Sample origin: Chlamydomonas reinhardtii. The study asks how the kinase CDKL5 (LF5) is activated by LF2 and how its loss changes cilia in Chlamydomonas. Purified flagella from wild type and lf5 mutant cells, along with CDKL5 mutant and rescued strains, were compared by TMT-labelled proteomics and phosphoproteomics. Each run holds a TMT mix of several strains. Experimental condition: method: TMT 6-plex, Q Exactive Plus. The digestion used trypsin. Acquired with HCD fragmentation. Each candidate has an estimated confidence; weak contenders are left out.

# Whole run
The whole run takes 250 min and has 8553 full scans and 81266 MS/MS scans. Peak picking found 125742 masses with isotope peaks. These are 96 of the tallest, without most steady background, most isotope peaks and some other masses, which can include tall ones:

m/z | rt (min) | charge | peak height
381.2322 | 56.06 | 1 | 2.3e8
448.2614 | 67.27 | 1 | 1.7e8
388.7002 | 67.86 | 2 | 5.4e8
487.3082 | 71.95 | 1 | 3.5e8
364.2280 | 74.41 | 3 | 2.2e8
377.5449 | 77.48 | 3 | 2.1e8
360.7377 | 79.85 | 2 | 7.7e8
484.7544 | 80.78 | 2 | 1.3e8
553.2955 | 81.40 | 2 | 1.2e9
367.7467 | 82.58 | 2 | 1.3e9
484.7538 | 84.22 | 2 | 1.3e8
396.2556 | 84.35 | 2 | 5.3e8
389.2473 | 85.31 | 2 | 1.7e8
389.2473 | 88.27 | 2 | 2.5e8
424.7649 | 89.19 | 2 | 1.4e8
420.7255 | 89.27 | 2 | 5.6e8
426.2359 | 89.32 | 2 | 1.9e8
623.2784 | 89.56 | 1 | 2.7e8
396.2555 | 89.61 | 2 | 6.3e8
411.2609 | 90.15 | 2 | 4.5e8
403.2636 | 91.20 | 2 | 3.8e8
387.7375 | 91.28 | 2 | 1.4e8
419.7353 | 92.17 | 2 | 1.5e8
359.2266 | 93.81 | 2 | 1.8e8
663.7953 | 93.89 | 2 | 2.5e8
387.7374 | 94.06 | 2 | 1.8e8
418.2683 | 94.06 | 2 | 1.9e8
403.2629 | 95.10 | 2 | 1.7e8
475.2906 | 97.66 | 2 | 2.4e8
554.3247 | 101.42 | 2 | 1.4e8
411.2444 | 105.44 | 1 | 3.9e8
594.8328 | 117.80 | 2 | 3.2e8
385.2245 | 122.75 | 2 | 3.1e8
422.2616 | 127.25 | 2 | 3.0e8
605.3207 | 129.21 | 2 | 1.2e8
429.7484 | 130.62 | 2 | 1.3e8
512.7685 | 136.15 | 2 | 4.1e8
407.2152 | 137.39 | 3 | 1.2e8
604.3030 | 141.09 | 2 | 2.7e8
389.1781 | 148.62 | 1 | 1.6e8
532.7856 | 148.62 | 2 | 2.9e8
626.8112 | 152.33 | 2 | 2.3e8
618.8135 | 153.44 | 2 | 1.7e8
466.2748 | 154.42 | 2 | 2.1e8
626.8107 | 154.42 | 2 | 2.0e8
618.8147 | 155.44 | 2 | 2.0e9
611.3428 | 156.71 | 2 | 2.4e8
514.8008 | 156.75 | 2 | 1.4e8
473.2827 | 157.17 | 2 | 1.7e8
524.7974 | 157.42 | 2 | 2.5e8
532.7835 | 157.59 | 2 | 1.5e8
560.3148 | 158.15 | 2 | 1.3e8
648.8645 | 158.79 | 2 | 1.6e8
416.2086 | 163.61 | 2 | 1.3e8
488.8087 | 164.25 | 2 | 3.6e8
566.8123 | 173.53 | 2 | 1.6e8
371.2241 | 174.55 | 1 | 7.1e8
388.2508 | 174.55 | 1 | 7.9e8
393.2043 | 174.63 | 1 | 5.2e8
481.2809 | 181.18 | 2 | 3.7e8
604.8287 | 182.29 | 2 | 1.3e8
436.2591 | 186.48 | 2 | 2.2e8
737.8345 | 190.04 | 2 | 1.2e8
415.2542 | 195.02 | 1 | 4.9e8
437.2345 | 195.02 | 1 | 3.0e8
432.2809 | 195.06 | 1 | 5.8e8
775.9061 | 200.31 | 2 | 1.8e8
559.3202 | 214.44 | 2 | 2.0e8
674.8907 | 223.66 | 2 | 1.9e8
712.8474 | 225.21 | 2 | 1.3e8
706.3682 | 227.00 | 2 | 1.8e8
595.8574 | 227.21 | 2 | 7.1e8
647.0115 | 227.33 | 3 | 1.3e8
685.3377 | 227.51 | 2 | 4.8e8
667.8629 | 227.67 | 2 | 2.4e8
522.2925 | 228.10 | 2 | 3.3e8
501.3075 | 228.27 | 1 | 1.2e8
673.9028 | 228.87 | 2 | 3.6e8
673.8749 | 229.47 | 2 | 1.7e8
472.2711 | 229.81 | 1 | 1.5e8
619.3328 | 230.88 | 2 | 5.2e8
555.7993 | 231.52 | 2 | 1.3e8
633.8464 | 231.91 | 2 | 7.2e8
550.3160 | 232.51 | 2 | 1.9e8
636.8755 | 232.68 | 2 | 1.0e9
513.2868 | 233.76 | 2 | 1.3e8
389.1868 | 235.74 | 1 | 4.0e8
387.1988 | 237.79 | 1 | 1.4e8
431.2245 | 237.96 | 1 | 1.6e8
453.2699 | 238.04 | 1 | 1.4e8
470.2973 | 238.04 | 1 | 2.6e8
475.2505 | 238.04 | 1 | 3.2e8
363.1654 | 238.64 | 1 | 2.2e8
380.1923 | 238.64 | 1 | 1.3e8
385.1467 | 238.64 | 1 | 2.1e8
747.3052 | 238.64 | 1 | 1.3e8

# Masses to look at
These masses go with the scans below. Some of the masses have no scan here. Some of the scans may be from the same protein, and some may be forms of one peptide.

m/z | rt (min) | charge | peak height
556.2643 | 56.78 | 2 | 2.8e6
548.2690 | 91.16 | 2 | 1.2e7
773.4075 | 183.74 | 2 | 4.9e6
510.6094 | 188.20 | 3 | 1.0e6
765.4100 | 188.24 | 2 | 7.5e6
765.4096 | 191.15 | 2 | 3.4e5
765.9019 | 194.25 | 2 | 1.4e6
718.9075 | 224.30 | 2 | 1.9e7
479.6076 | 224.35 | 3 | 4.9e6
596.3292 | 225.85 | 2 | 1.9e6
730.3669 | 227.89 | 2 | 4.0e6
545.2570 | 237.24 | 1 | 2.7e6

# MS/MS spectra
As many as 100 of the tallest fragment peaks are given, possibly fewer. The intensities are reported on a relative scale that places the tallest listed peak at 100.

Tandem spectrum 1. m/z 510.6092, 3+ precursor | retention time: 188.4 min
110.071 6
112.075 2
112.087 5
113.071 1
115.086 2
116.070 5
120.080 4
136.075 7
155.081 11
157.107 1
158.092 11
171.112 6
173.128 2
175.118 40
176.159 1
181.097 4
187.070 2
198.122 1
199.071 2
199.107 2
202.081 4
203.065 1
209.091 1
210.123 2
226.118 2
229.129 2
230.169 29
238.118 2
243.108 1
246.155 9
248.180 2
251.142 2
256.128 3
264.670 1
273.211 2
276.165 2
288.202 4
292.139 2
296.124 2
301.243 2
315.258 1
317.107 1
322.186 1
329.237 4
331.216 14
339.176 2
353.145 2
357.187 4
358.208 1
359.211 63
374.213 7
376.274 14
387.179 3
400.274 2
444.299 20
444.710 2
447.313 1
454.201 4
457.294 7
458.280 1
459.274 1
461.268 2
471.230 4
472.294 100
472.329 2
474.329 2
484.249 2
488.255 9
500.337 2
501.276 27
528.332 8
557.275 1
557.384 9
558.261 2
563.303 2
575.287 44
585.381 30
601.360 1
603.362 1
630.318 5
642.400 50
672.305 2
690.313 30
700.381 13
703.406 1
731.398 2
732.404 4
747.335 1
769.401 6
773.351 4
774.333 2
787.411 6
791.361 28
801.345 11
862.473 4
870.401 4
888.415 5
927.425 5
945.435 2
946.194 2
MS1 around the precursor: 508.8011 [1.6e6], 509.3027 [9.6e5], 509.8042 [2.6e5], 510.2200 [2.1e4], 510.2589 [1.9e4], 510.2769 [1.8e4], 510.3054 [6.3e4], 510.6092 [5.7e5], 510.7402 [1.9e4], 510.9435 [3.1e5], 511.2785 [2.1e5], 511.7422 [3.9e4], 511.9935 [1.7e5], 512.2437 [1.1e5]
Proposed peptide: [+229.1629]-ELIGPTDSNQAR
Confidence in the match: 0.99
Also possible: none close
Source protein: Nucleoside diphosphate kinase (CHLRE_12g558700v5, A8JGW5)
Peak assignments: [(112.087, "imm. R-NH3"), (155.081, "internal GP"), (157.107, "y1-H2O"), (158.092, "y1-NH3"), (171.112, "internal IG"), (175.118, "y1"), (181.097, "internal PT-H2O"), (199.107, "internal PT"), (202.081, "internal SN"), (203.065, "internal DS"), (229.129, "y2-NH3"), (230.169, "cleaved tag"), (238.118, "internal GPT-H2O"), (243.108, "internal NQ"), (246.155, "y2"), (256.128, "internal GPT"), (317.107, "internal DSN"), (331.216, "a1"), (357.187, "y3-NH3"), (359.211, "b1"), (374.213, "y3"), (387.179, "y7-H2O^2+"), (444.299, "a2"), (444.710, "y8^2+"), (471.230, "y4-NH3"), (472.294, "b2"), (488.255, "y4"), (557.275, "y5-H2O"), (557.384, "a3"), (558.261, "y5-NH3"), (575.287, "y5"), (585.381, "b3"), (642.400, "b4"), (672.305, "y6-H2O"), (690.313, "y6"), (773.351, "y7-H2O"), (774.333, "y7-NH3"), (791.361, "y7"), (870.401, "y8-H2O"), (888.415, "y8"), (927.425, "y9-H2O"), (945.435, "y9")]
Likely also present: [+229.1629]-VAGAGDSLEPQTR/3 at m/z 510.61, with y2 276.165, b2 400.274, b3 457.294, y4 501.276, b4 528.332, y5 630.318, b6 700.381, b7 787.411

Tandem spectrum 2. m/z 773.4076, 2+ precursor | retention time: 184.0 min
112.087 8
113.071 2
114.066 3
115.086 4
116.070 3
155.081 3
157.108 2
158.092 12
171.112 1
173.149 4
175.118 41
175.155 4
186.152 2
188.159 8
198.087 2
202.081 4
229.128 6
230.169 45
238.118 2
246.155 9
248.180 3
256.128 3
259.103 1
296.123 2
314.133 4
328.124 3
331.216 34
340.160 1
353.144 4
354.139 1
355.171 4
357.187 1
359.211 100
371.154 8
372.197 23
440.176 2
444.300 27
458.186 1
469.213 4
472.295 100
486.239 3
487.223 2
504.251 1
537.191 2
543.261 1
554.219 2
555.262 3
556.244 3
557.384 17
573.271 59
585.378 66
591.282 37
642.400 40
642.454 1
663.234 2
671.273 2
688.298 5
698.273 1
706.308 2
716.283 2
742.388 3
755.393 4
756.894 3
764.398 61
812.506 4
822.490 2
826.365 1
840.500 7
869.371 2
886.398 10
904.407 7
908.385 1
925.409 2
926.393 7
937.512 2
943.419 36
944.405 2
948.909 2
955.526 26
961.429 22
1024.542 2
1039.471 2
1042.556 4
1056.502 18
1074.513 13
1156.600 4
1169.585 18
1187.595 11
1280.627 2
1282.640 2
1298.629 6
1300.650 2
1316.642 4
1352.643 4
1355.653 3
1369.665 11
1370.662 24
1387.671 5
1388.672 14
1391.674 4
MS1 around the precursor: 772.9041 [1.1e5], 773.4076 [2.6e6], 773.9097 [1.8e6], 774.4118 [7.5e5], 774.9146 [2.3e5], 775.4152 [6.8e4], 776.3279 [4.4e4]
Proposed peptide: unknown

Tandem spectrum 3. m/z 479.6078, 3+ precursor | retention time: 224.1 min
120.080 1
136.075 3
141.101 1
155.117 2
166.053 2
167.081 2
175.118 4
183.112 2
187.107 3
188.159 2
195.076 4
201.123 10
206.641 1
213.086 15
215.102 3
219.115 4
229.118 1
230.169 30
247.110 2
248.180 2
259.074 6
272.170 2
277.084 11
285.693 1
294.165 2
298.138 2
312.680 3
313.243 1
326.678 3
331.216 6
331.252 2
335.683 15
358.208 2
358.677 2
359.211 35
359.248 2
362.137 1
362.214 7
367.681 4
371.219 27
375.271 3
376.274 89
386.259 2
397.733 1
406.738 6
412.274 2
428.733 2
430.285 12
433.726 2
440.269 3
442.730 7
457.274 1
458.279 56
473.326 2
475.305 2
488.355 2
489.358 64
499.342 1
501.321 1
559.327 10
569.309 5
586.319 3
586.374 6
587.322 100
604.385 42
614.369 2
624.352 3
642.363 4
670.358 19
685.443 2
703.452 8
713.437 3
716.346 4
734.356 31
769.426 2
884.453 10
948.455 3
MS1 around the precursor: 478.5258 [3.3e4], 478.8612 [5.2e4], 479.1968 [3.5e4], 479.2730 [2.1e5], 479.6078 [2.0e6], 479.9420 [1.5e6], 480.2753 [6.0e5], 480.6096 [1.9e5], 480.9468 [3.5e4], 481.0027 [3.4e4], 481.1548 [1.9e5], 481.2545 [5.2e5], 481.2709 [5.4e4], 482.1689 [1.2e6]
Proposed peptide: [+229.1629]-EVEM[+15.9949]VDIK[+229.1629]
Confidence in the match: 0.99
Also possible: none close
Source protein: Nucleoside diphosphate kinase (CHLRE_12g558700v5, A8JGW5)
Peak assignments: [(187.107, "internal VD-CO"), (201.123, "internal VE-CO"), (215.102, "internal VD"), (219.115, "internal M[+15.9949]V-CO"), (229.118, "internal VE"), (230.169, "cleaved tag"), (247.110, "internal M[+15.9949]V"), (259.074, "internal EM[+15.9949]-H2O"), (277.084, "internal EM[+15.9949]"), (331.216, "a1"), (359.211, "b1"), (359.248, "y1-NH3"), (362.137, "internal M[+15.9949]VD"), (376.274, "y1"), (430.285, "a2"), (440.269, "b2-H2O"), (458.279, "b2"), (489.358, "y2"), (559.327, "a3"), (569.309, "b3-H2O"), (586.374, "y3-H2O"), (587.322, "b3"), (604.385, "y3"), (670.358, "b4-CH4SO"), (685.443, "y4-H2O"), (703.452, "y4"), (716.346, "b4-H2O"), (734.356, "b4"), (769.426, "b5-CH4SO"), (884.453, "b6-CH4SO"), (948.455, "b6")]

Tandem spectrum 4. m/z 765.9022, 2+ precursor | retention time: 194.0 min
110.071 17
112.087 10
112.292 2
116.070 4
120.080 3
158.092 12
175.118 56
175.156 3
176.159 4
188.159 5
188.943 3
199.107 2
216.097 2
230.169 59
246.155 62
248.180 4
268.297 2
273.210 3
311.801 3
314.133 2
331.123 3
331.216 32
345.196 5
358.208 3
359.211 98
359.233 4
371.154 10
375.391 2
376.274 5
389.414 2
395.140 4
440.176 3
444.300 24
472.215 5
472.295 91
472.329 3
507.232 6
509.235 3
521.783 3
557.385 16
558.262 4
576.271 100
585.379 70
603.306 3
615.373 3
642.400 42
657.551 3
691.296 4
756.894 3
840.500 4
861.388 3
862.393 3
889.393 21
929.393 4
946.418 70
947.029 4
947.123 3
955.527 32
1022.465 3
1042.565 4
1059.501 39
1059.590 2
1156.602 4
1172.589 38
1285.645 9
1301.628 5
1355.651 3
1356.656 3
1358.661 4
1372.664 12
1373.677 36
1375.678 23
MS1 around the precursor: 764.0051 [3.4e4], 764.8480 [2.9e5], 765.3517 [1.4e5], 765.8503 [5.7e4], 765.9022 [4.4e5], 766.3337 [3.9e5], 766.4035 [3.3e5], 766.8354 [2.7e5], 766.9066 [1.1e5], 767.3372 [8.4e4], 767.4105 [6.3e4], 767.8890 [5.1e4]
Compared with scan 1, the neutral mass is about 0.98 Da heavier. Shared peaks include scan 1's b1, b2, b3, b4, y1 and y2. Shifted by that mass: scan 1's y5 to 576.271, y6 to 691.296, y8 to 889.393, y9 to 946.418.
Proposed peptide: [+229.1629]-ELIGPTDSNQ[+0.9840]AR
Confidence in the match: 0.99
Also possible: none close
Source protein: Nucleoside diphosphate kinase (CHLRE_12g558700v5, A8JGW5)
Peak assignments: [(112.087, "imm. R-NH3"), (158.092, "y1-NH3"), (175.118, "y1"), (199.107, "internal PT"), (230.169, "cleaved tag"), (246.155, "y2"), (314.133, "internal PTD"), (331.123, "internal SNQ[+0.9840]"), (331.216, "a1"), (359.211, "b1"), (371.154, "internal GPTD"), (444.300, "a2"), (472.215, "y4-NH3"), (472.295, "b2"), (557.385, "a3"), (558.262, "y5-H2O"), (576.271, "y5"), (585.379, "b3"), (642.400, "b4"), (691.296, "y6"), (756.894, "p-H2O^2+"), (840.500, "b6"), (889.393, "y8"), (929.393, "y9-NH3"), (946.418, "y9"), (955.527, "b7"), (1042.565, "b8"), (1059.501, "y10"), (1156.602, "b9"), (1172.589, "y11"), (1285.645, "b10")]

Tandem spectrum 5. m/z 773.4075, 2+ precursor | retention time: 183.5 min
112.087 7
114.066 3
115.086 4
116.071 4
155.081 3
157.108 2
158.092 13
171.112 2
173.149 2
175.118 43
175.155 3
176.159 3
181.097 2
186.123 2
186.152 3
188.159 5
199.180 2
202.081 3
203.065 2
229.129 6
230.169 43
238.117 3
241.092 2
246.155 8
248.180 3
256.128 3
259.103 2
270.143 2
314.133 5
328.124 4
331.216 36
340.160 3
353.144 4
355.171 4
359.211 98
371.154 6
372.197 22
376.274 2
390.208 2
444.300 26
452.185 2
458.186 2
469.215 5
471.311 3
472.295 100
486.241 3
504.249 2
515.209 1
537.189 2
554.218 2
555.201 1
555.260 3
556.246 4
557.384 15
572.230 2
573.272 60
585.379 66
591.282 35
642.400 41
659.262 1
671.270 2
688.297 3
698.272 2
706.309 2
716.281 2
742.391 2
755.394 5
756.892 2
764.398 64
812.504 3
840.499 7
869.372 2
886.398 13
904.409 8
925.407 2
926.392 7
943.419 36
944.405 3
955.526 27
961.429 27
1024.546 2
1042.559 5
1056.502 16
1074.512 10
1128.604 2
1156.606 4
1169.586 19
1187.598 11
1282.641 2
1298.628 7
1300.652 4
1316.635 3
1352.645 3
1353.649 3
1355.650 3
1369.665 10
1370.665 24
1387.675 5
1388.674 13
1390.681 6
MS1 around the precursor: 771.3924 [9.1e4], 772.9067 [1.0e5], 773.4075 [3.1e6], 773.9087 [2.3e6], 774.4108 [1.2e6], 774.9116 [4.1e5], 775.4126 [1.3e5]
Proposed peptide: not identified

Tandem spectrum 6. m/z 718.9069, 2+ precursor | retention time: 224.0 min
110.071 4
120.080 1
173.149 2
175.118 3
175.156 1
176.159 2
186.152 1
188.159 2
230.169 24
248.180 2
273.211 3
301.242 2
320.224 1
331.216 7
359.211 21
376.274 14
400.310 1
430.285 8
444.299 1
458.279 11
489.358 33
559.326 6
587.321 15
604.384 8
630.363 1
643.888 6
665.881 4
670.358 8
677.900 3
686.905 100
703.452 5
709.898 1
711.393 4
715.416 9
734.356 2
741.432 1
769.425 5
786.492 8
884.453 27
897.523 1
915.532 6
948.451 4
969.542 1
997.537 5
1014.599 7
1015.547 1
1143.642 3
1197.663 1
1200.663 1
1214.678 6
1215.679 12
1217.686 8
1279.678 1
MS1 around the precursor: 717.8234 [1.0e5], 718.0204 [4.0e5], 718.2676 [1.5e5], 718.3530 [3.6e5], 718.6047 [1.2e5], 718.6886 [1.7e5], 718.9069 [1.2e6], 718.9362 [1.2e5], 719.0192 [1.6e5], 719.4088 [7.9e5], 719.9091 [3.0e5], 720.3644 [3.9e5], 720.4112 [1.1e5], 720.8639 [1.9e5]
Same neutral mass as scan 3, at another charge and at about the same time. Shared peaks include scan 3's b2, b3, b4, b6, y1, y2, y3 and y4.
Proposed peptide: [+229.1629]-EVEM[+15.9949]VDIK[+229.1629]
Confidence in the match: 0.99
Also possible: none close
Source protein: Nucleoside diphosphate kinase (CHLRE_12g558700v5, A8JGW5)
Peak assignments: [(230.169, "cleaved tag"), (331.216, "a1"), (359.211, "b1"), (376.274, "y1"), (430.285, "a2"), (458.279, "b2"), (489.358, "y2"), (559.326, "a3"), (587.321, "b3"), (604.384, "y3"), (670.358, "b4-CH4SO"), (686.905, "p-CH4SO^2+"), (703.452, "y4"), (709.898, "p-H2O^2+"), (734.356, "b4"), (769.425, "b5-CH4SO"), (786.492, "y5-CH4SO"), (884.453, "b6-CH4SO"), (915.532, "y6-CH4SO"), (948.451, "b6"), (997.537, "b7-CH4SO"), (1014.599, "y7-CH4SO")]

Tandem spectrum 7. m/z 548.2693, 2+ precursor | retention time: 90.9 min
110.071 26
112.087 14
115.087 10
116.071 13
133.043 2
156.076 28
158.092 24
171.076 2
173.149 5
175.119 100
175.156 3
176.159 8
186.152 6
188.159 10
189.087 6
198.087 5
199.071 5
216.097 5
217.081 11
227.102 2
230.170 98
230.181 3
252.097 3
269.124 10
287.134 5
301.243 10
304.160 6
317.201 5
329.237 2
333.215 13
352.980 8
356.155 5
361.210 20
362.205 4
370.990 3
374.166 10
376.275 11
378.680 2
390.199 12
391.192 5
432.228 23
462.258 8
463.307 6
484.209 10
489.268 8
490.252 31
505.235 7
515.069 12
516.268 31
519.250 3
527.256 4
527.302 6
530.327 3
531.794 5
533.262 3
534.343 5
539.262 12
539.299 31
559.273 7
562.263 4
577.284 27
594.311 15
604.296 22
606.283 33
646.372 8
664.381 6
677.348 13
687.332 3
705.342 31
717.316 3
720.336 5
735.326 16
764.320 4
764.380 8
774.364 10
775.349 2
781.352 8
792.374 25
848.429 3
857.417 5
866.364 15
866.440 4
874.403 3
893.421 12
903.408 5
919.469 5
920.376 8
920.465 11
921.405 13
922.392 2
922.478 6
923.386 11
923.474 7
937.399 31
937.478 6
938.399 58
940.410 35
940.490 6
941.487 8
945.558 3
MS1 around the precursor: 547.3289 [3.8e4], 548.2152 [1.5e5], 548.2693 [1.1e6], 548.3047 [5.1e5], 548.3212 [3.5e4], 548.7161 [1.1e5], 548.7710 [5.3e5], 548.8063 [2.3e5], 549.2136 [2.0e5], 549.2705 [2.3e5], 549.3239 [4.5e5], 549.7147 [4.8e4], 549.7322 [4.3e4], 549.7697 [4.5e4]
Proposed peptide: [+229.1629]-MESQSER
Confidence in the match: 0.99
Also possible: none close
Source protein: Nucleoside diphosphate kinase (CHLRE_12g558700v5, A8JGW5)
Peak assignments: [(112.087, "imm. R-NH3"), (158.092, "y1-NH3"), (175.119, "y1"), (230.170, "cleaved tag"), (287.134, "y2-NH3"), (304.160, "y2"), (333.215, "a1"), (361.210, "b1"), (374.166, "y3-NH3"), (391.192, "y3"), (462.258, "a2"), (490.252, "b2"), (519.250, "y4"), (539.262, "p-H2O^2+"), (559.273, "b3-H2O"), (577.284, "b3"), (606.283, "y5"), (677.348, "a4"), (687.332, "b4-H2O"), (705.342, "b4"), (717.316, "y6-H2O"), (735.326, "y6"), (764.380, "a5"), (774.364, "b5-H2O"), (775.349, "b5-NH3"), (792.374, "b5"), (903.408, "b6-H2O")]

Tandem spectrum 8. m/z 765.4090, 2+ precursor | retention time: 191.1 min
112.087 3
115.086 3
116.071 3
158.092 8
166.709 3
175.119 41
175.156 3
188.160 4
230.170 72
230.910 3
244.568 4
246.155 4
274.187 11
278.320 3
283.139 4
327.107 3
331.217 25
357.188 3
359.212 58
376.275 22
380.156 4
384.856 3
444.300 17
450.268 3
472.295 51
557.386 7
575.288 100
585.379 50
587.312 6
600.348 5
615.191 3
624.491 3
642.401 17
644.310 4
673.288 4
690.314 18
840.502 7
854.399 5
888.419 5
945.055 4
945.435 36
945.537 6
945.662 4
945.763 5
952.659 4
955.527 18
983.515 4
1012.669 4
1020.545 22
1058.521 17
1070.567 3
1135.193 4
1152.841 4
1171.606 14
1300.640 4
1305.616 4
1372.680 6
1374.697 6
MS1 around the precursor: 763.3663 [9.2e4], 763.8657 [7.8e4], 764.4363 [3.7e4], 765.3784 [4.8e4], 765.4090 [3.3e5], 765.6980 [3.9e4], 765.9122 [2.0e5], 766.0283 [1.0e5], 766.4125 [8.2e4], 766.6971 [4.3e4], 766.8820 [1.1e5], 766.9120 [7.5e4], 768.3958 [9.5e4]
The same neutral mass as scan 1, at another charge, but 3 min later. Shared peaks include that scan's b3, b4, y1, y2, y5, y6, y8 and y9.
Proposed peptide: [+229.1629]-ELIGPTDSNQAR
Confidence in the match: 0.99
Also possible: none close
Source protein: Nucleoside diphosphate kinase (CHLRE_12g558700v5, A8JGW5)
Peak assignments: [(112.087, "imm. R-NH3"), (158.092, "y1-NH3"), (175.119, "y1"), (230.170, "cleaved tag"), (246.155, "y2"), (331.217, "a1"), (357.188, "y3-NH3"), (359.212, "b1"), (444.300, "a2"), (472.295, "b2"), (557.386, "a3"), (575.288, "y5"), (585.379, "b3"), (642.401, "b4"), (673.288, "y6-NH3"), (690.314, "y6"), (840.502, "b6"), (888.419, "y8"), (945.435, "y9"), (955.527, "b7"), (1058.521, "y10"), (1171.606, "y11")]

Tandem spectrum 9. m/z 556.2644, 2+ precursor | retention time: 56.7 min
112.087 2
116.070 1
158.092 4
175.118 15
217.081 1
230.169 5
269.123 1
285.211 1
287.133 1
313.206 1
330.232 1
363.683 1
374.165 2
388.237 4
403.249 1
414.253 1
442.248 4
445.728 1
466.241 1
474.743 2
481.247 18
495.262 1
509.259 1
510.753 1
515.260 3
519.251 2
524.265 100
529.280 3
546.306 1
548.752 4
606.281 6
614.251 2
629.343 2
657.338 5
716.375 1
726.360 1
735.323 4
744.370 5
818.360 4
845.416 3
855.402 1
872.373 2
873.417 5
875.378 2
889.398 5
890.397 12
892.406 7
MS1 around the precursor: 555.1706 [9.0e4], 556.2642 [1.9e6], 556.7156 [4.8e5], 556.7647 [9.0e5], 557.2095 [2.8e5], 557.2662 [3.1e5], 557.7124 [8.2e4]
Against scan 7, this peptide measures about 15.99 Da heavier. Recurring here: scan 7's y1, y4, y5 and y6.
Proposed peptide: [+229.1629]-M[+15.9949]ESQSER
Confidence in the match: 0.90
Also possible: none close
Source protein: Nucleoside diphosphate kinase (CHLRE_12g558700v5, A8JGW5)
Peak assignments: [(112.087, "imm. R-NH3"), (158.092, "y1-NH3"), (175.118, "y1"), (230.169, "cleaved tag"), (287.133, "y2-NH3"), (374.165, "y3-NH3"), (442.248, "b2-CH4SO"), (519.251, "y4"), (524.265, "p-CH4SO^2+"), (529.280, "b3-CH4SO"), (606.281, "y5"), (657.338, "b4-CH4SO"), (735.323, "y6"), (744.370, "b5-CH4SO"), (873.417, "b6-CH4SO")]

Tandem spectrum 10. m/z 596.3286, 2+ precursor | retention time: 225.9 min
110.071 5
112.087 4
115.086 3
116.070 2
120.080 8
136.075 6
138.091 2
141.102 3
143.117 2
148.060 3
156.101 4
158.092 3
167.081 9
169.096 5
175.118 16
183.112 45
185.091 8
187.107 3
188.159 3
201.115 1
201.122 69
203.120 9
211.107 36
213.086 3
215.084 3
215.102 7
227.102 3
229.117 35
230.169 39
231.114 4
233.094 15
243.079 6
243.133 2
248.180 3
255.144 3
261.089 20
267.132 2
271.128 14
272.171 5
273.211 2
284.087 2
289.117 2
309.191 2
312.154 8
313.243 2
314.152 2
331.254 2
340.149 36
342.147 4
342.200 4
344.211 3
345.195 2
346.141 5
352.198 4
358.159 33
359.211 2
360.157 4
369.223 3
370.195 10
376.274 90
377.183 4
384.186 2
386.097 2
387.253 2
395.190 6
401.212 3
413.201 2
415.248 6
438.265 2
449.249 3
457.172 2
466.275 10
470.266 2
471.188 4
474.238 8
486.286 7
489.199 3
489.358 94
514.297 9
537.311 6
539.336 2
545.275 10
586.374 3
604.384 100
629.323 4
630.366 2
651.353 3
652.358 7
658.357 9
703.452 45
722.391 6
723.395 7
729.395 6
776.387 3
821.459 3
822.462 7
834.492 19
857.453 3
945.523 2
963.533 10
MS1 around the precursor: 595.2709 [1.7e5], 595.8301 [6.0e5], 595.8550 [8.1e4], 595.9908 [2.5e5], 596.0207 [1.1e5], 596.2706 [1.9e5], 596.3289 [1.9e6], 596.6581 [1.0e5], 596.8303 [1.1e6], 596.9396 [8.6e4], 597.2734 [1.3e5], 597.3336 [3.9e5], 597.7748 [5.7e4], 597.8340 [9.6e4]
Compared with scan 6, the neutral mass is about 245.16 Da lighter. The peaks in common include scan 6's y1, y2, y3 and y4. Shifted by that mass: scan 6's b4 to 489.199.
Proposed peptide: EVEMVDIK[+229.1629]
Confidence in the match: 0.99
Also possible: none close
Source protein: Nucleoside diphosphate kinase (CHLRE_12g558700v5, A8JGW5)
Peak assignments: [(187.107, "internal VD-CO"), (201.122, "a2"), (203.120, "internal MV-CO"), (211.107, "b2-H2O"), (215.102, "internal VD"), (229.117, "b2"), (230.169, "cleaved tag"), (231.114, "internal MV"), (233.094, "internal EM-CO"), (243.079, "internal EM-H2O"), (261.089, "internal EM"), (340.149, "b3-H2O"), (342.147, "internal VEM-H2O"), (346.141, "internal MVD"), (358.159, "b3"), (360.157, "internal VEM"), (376.274, "y1"), (471.188, "b4-H2O"), (489.199, "b4"), (489.358, "y2"), (586.374, "y3-H2O"), (604.384, "y3"), (703.452, "y4"), (834.492, "y5"), (945.523, "y6-H2O"), (963.533, "y6")]

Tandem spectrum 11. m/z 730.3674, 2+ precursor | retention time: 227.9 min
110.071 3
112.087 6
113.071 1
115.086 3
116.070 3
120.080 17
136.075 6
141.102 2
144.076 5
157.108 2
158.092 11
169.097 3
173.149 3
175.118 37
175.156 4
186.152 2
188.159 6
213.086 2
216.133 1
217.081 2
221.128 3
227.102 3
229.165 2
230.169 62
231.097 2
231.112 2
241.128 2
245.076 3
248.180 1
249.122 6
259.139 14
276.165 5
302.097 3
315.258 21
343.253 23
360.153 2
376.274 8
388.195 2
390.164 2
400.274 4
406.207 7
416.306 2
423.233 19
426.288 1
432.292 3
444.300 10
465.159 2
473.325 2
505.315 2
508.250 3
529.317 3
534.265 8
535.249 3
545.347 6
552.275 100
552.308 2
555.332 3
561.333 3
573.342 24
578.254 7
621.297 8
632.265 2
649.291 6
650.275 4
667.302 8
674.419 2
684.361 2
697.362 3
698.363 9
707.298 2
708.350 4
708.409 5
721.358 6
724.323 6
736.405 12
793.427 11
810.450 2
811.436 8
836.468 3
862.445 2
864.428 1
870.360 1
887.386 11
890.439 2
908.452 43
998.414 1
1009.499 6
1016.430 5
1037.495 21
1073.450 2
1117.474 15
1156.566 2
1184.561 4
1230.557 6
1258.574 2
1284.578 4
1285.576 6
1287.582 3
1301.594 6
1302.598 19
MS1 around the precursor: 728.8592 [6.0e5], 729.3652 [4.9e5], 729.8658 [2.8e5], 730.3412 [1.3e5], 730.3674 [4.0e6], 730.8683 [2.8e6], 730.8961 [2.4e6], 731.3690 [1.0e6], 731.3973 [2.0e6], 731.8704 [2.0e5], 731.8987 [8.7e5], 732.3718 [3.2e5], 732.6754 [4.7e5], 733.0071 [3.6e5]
Proposed peptide: [+229.1629]-LTEYGDEFTR
Confidence in the match: 0.99
Also possible: none close
Source protein: Nucleoside diphosphate kinase (CHLRE_12g558700v5, A8JGW5)
Peak assignments: [(112.087, "imm. R-NH3"), (120.080, "imm. F"), (136.075, "imm. Y"), (157.108, "y1-H2O"), (158.092, "y1-NH3"), (175.118, "y1"), (213.086, "internal TE-H2O"), (217.081, "internal DE-CO"), (221.128, "internal FT-CO"), (230.169, "cleaved tag"), (231.097, "internal TE"), (231.112, "internal FT-H2O"), (245.076, "internal DE"), (249.122, "internal FT"), (259.139, "y2-NH3"), (276.165, "y2"), (302.097, "internal GDE"), (315.258, "a1"), (343.253, "b1"), (406.207, "y3-NH3"), (416.306, "a2"), (423.233, "y3"), (426.288, "b2-H2O"), (444.300, "b2"), (465.159, "internal EYGD"), (534.265, "y4-H2O"), (535.249, "y4-NH3"), (545.347, "a3"), (552.275, "y4"), (555.332, "b3-H2O"), (573.342, "b3"), (649.291, "y5-H2O"), (650.275, "y5-NH3"), (667.302, "y5"), (707.298, "y6-NH3"), (708.409, "a4"), (721.358, "p-H2O^2+"), (724.323, "y6"), (736.405, "b4"), (793.427, "b5"), (870.360, "y7-NH3"), (887.386, "y7"), (890.439, "b6-H2O"), (908.452, "b6"), (998.414, "y8-H2O"), (1009.499, "a7"), (1016.430, "y8"), (1037.495, "b7"), (1117.474, "y9"), (1156.566, "a8"), (1184.561, "b8")]

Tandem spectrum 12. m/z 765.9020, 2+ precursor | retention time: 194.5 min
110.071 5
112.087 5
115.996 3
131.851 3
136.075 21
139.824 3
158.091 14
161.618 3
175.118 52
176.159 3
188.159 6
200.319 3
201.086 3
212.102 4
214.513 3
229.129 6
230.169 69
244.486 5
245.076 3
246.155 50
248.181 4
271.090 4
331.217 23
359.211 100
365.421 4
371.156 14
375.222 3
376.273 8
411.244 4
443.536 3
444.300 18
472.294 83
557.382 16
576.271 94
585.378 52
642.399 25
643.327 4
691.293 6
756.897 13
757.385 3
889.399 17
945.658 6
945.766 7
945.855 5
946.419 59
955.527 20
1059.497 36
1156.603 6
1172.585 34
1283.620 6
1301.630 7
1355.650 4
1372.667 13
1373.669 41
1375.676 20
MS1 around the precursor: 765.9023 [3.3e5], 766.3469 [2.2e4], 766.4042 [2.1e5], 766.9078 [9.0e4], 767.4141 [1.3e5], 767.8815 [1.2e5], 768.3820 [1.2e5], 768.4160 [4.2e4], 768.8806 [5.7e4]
Same precursor as scan 4. Recurring here: that scan's y1, y2, y5, y6, y8, y9, y10 and y11.
Proposed peptide: [+229.1629]-ELIGPTDSNQ[+0.9840]AR
Confidence in the match: 0.98
Also possible: none close
Source protein: Nucleoside diphosphate kinase (CHLRE_12g558700v5, A8JGW5)
Peak assignments: [(112.087, "imm. R-NH3"), (158.091, "y1-NH3"), (175.118, "y1"), (201.086, "internal Q[+0.9840]A"), (229.129, "y2-NH3"), (230.169, "cleaved tag"), (246.155, "y2"), (331.217, "a1"), (359.211, "b1"), (371.156, "internal GPTD"), (444.300, "a2"), (472.294, "b2"), (557.382, "a3"), (576.271, "y5"), (585.378, "b3"), (642.399, "b4"), (691.293, "y6"), (756.897, "p-H2O^2+"), (757.385, "p-NH3^2+"), (889.399, "y8"), (946.419, "y9"), (955.527, "b7"), (1059.497, "y10"), (1156.603, "b9"), (1172.585, "y11")]

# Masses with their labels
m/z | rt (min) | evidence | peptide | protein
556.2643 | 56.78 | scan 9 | [+229.1629]-M[+15.9949]ESQSER | Nucleoside diphosphate kinase (A8JGW5)
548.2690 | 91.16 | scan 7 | [+229.1629]-MESQSER | Nucleoside diphosphate kinase (A8JGW5)
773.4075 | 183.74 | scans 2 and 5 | not assigned | -
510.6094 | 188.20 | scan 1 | [+229.1629]-ELIGPTDSNQAR | Nucleoside diphosphate kinase (A8JGW5)
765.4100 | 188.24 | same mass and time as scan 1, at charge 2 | [+229.1629]-ELIGPTDSNQAR | Nucleoside diphosphate kinase (A8JGW5)
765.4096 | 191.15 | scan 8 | [+229.1629]-ELIGPTDSNQAR | Nucleoside diphosphate kinase (A8JGW5)
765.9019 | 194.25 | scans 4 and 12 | [+229.1629]-ELIGPTDSNQ[+0.9840]AR | Nucleoside diphosphate kinase (A8JGW5)
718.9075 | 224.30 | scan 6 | [+229.1629]-EVEM[+15.9949]VDIK[+229.1629] | Nucleoside diphosphate kinase (A8JGW5)
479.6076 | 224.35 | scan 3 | [+229.1629]-EVEM[+15.9949]VDIK[+229.1629] | Nucleoside diphosphate kinase (A8JGW5)
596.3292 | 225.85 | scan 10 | EVEMVDIK[+229.1629] | Nucleoside diphosphate kinase (A8JGW5)
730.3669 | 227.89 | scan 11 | [+229.1629]-LTEYGDEFTR | Nucleoside diphosphate kinase (A8JGW5)
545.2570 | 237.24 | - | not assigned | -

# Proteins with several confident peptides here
- Scans 1, 3, 4, 6, 7, 8, 9, 10, 11 and 12: 4 peptides of Nucleoside diphosphate kinase (CHLRE_12g558700v5, A8JGW5). These scans cover residues 34-41, 75-84, 87-93 and 174-185 of its 380 residues.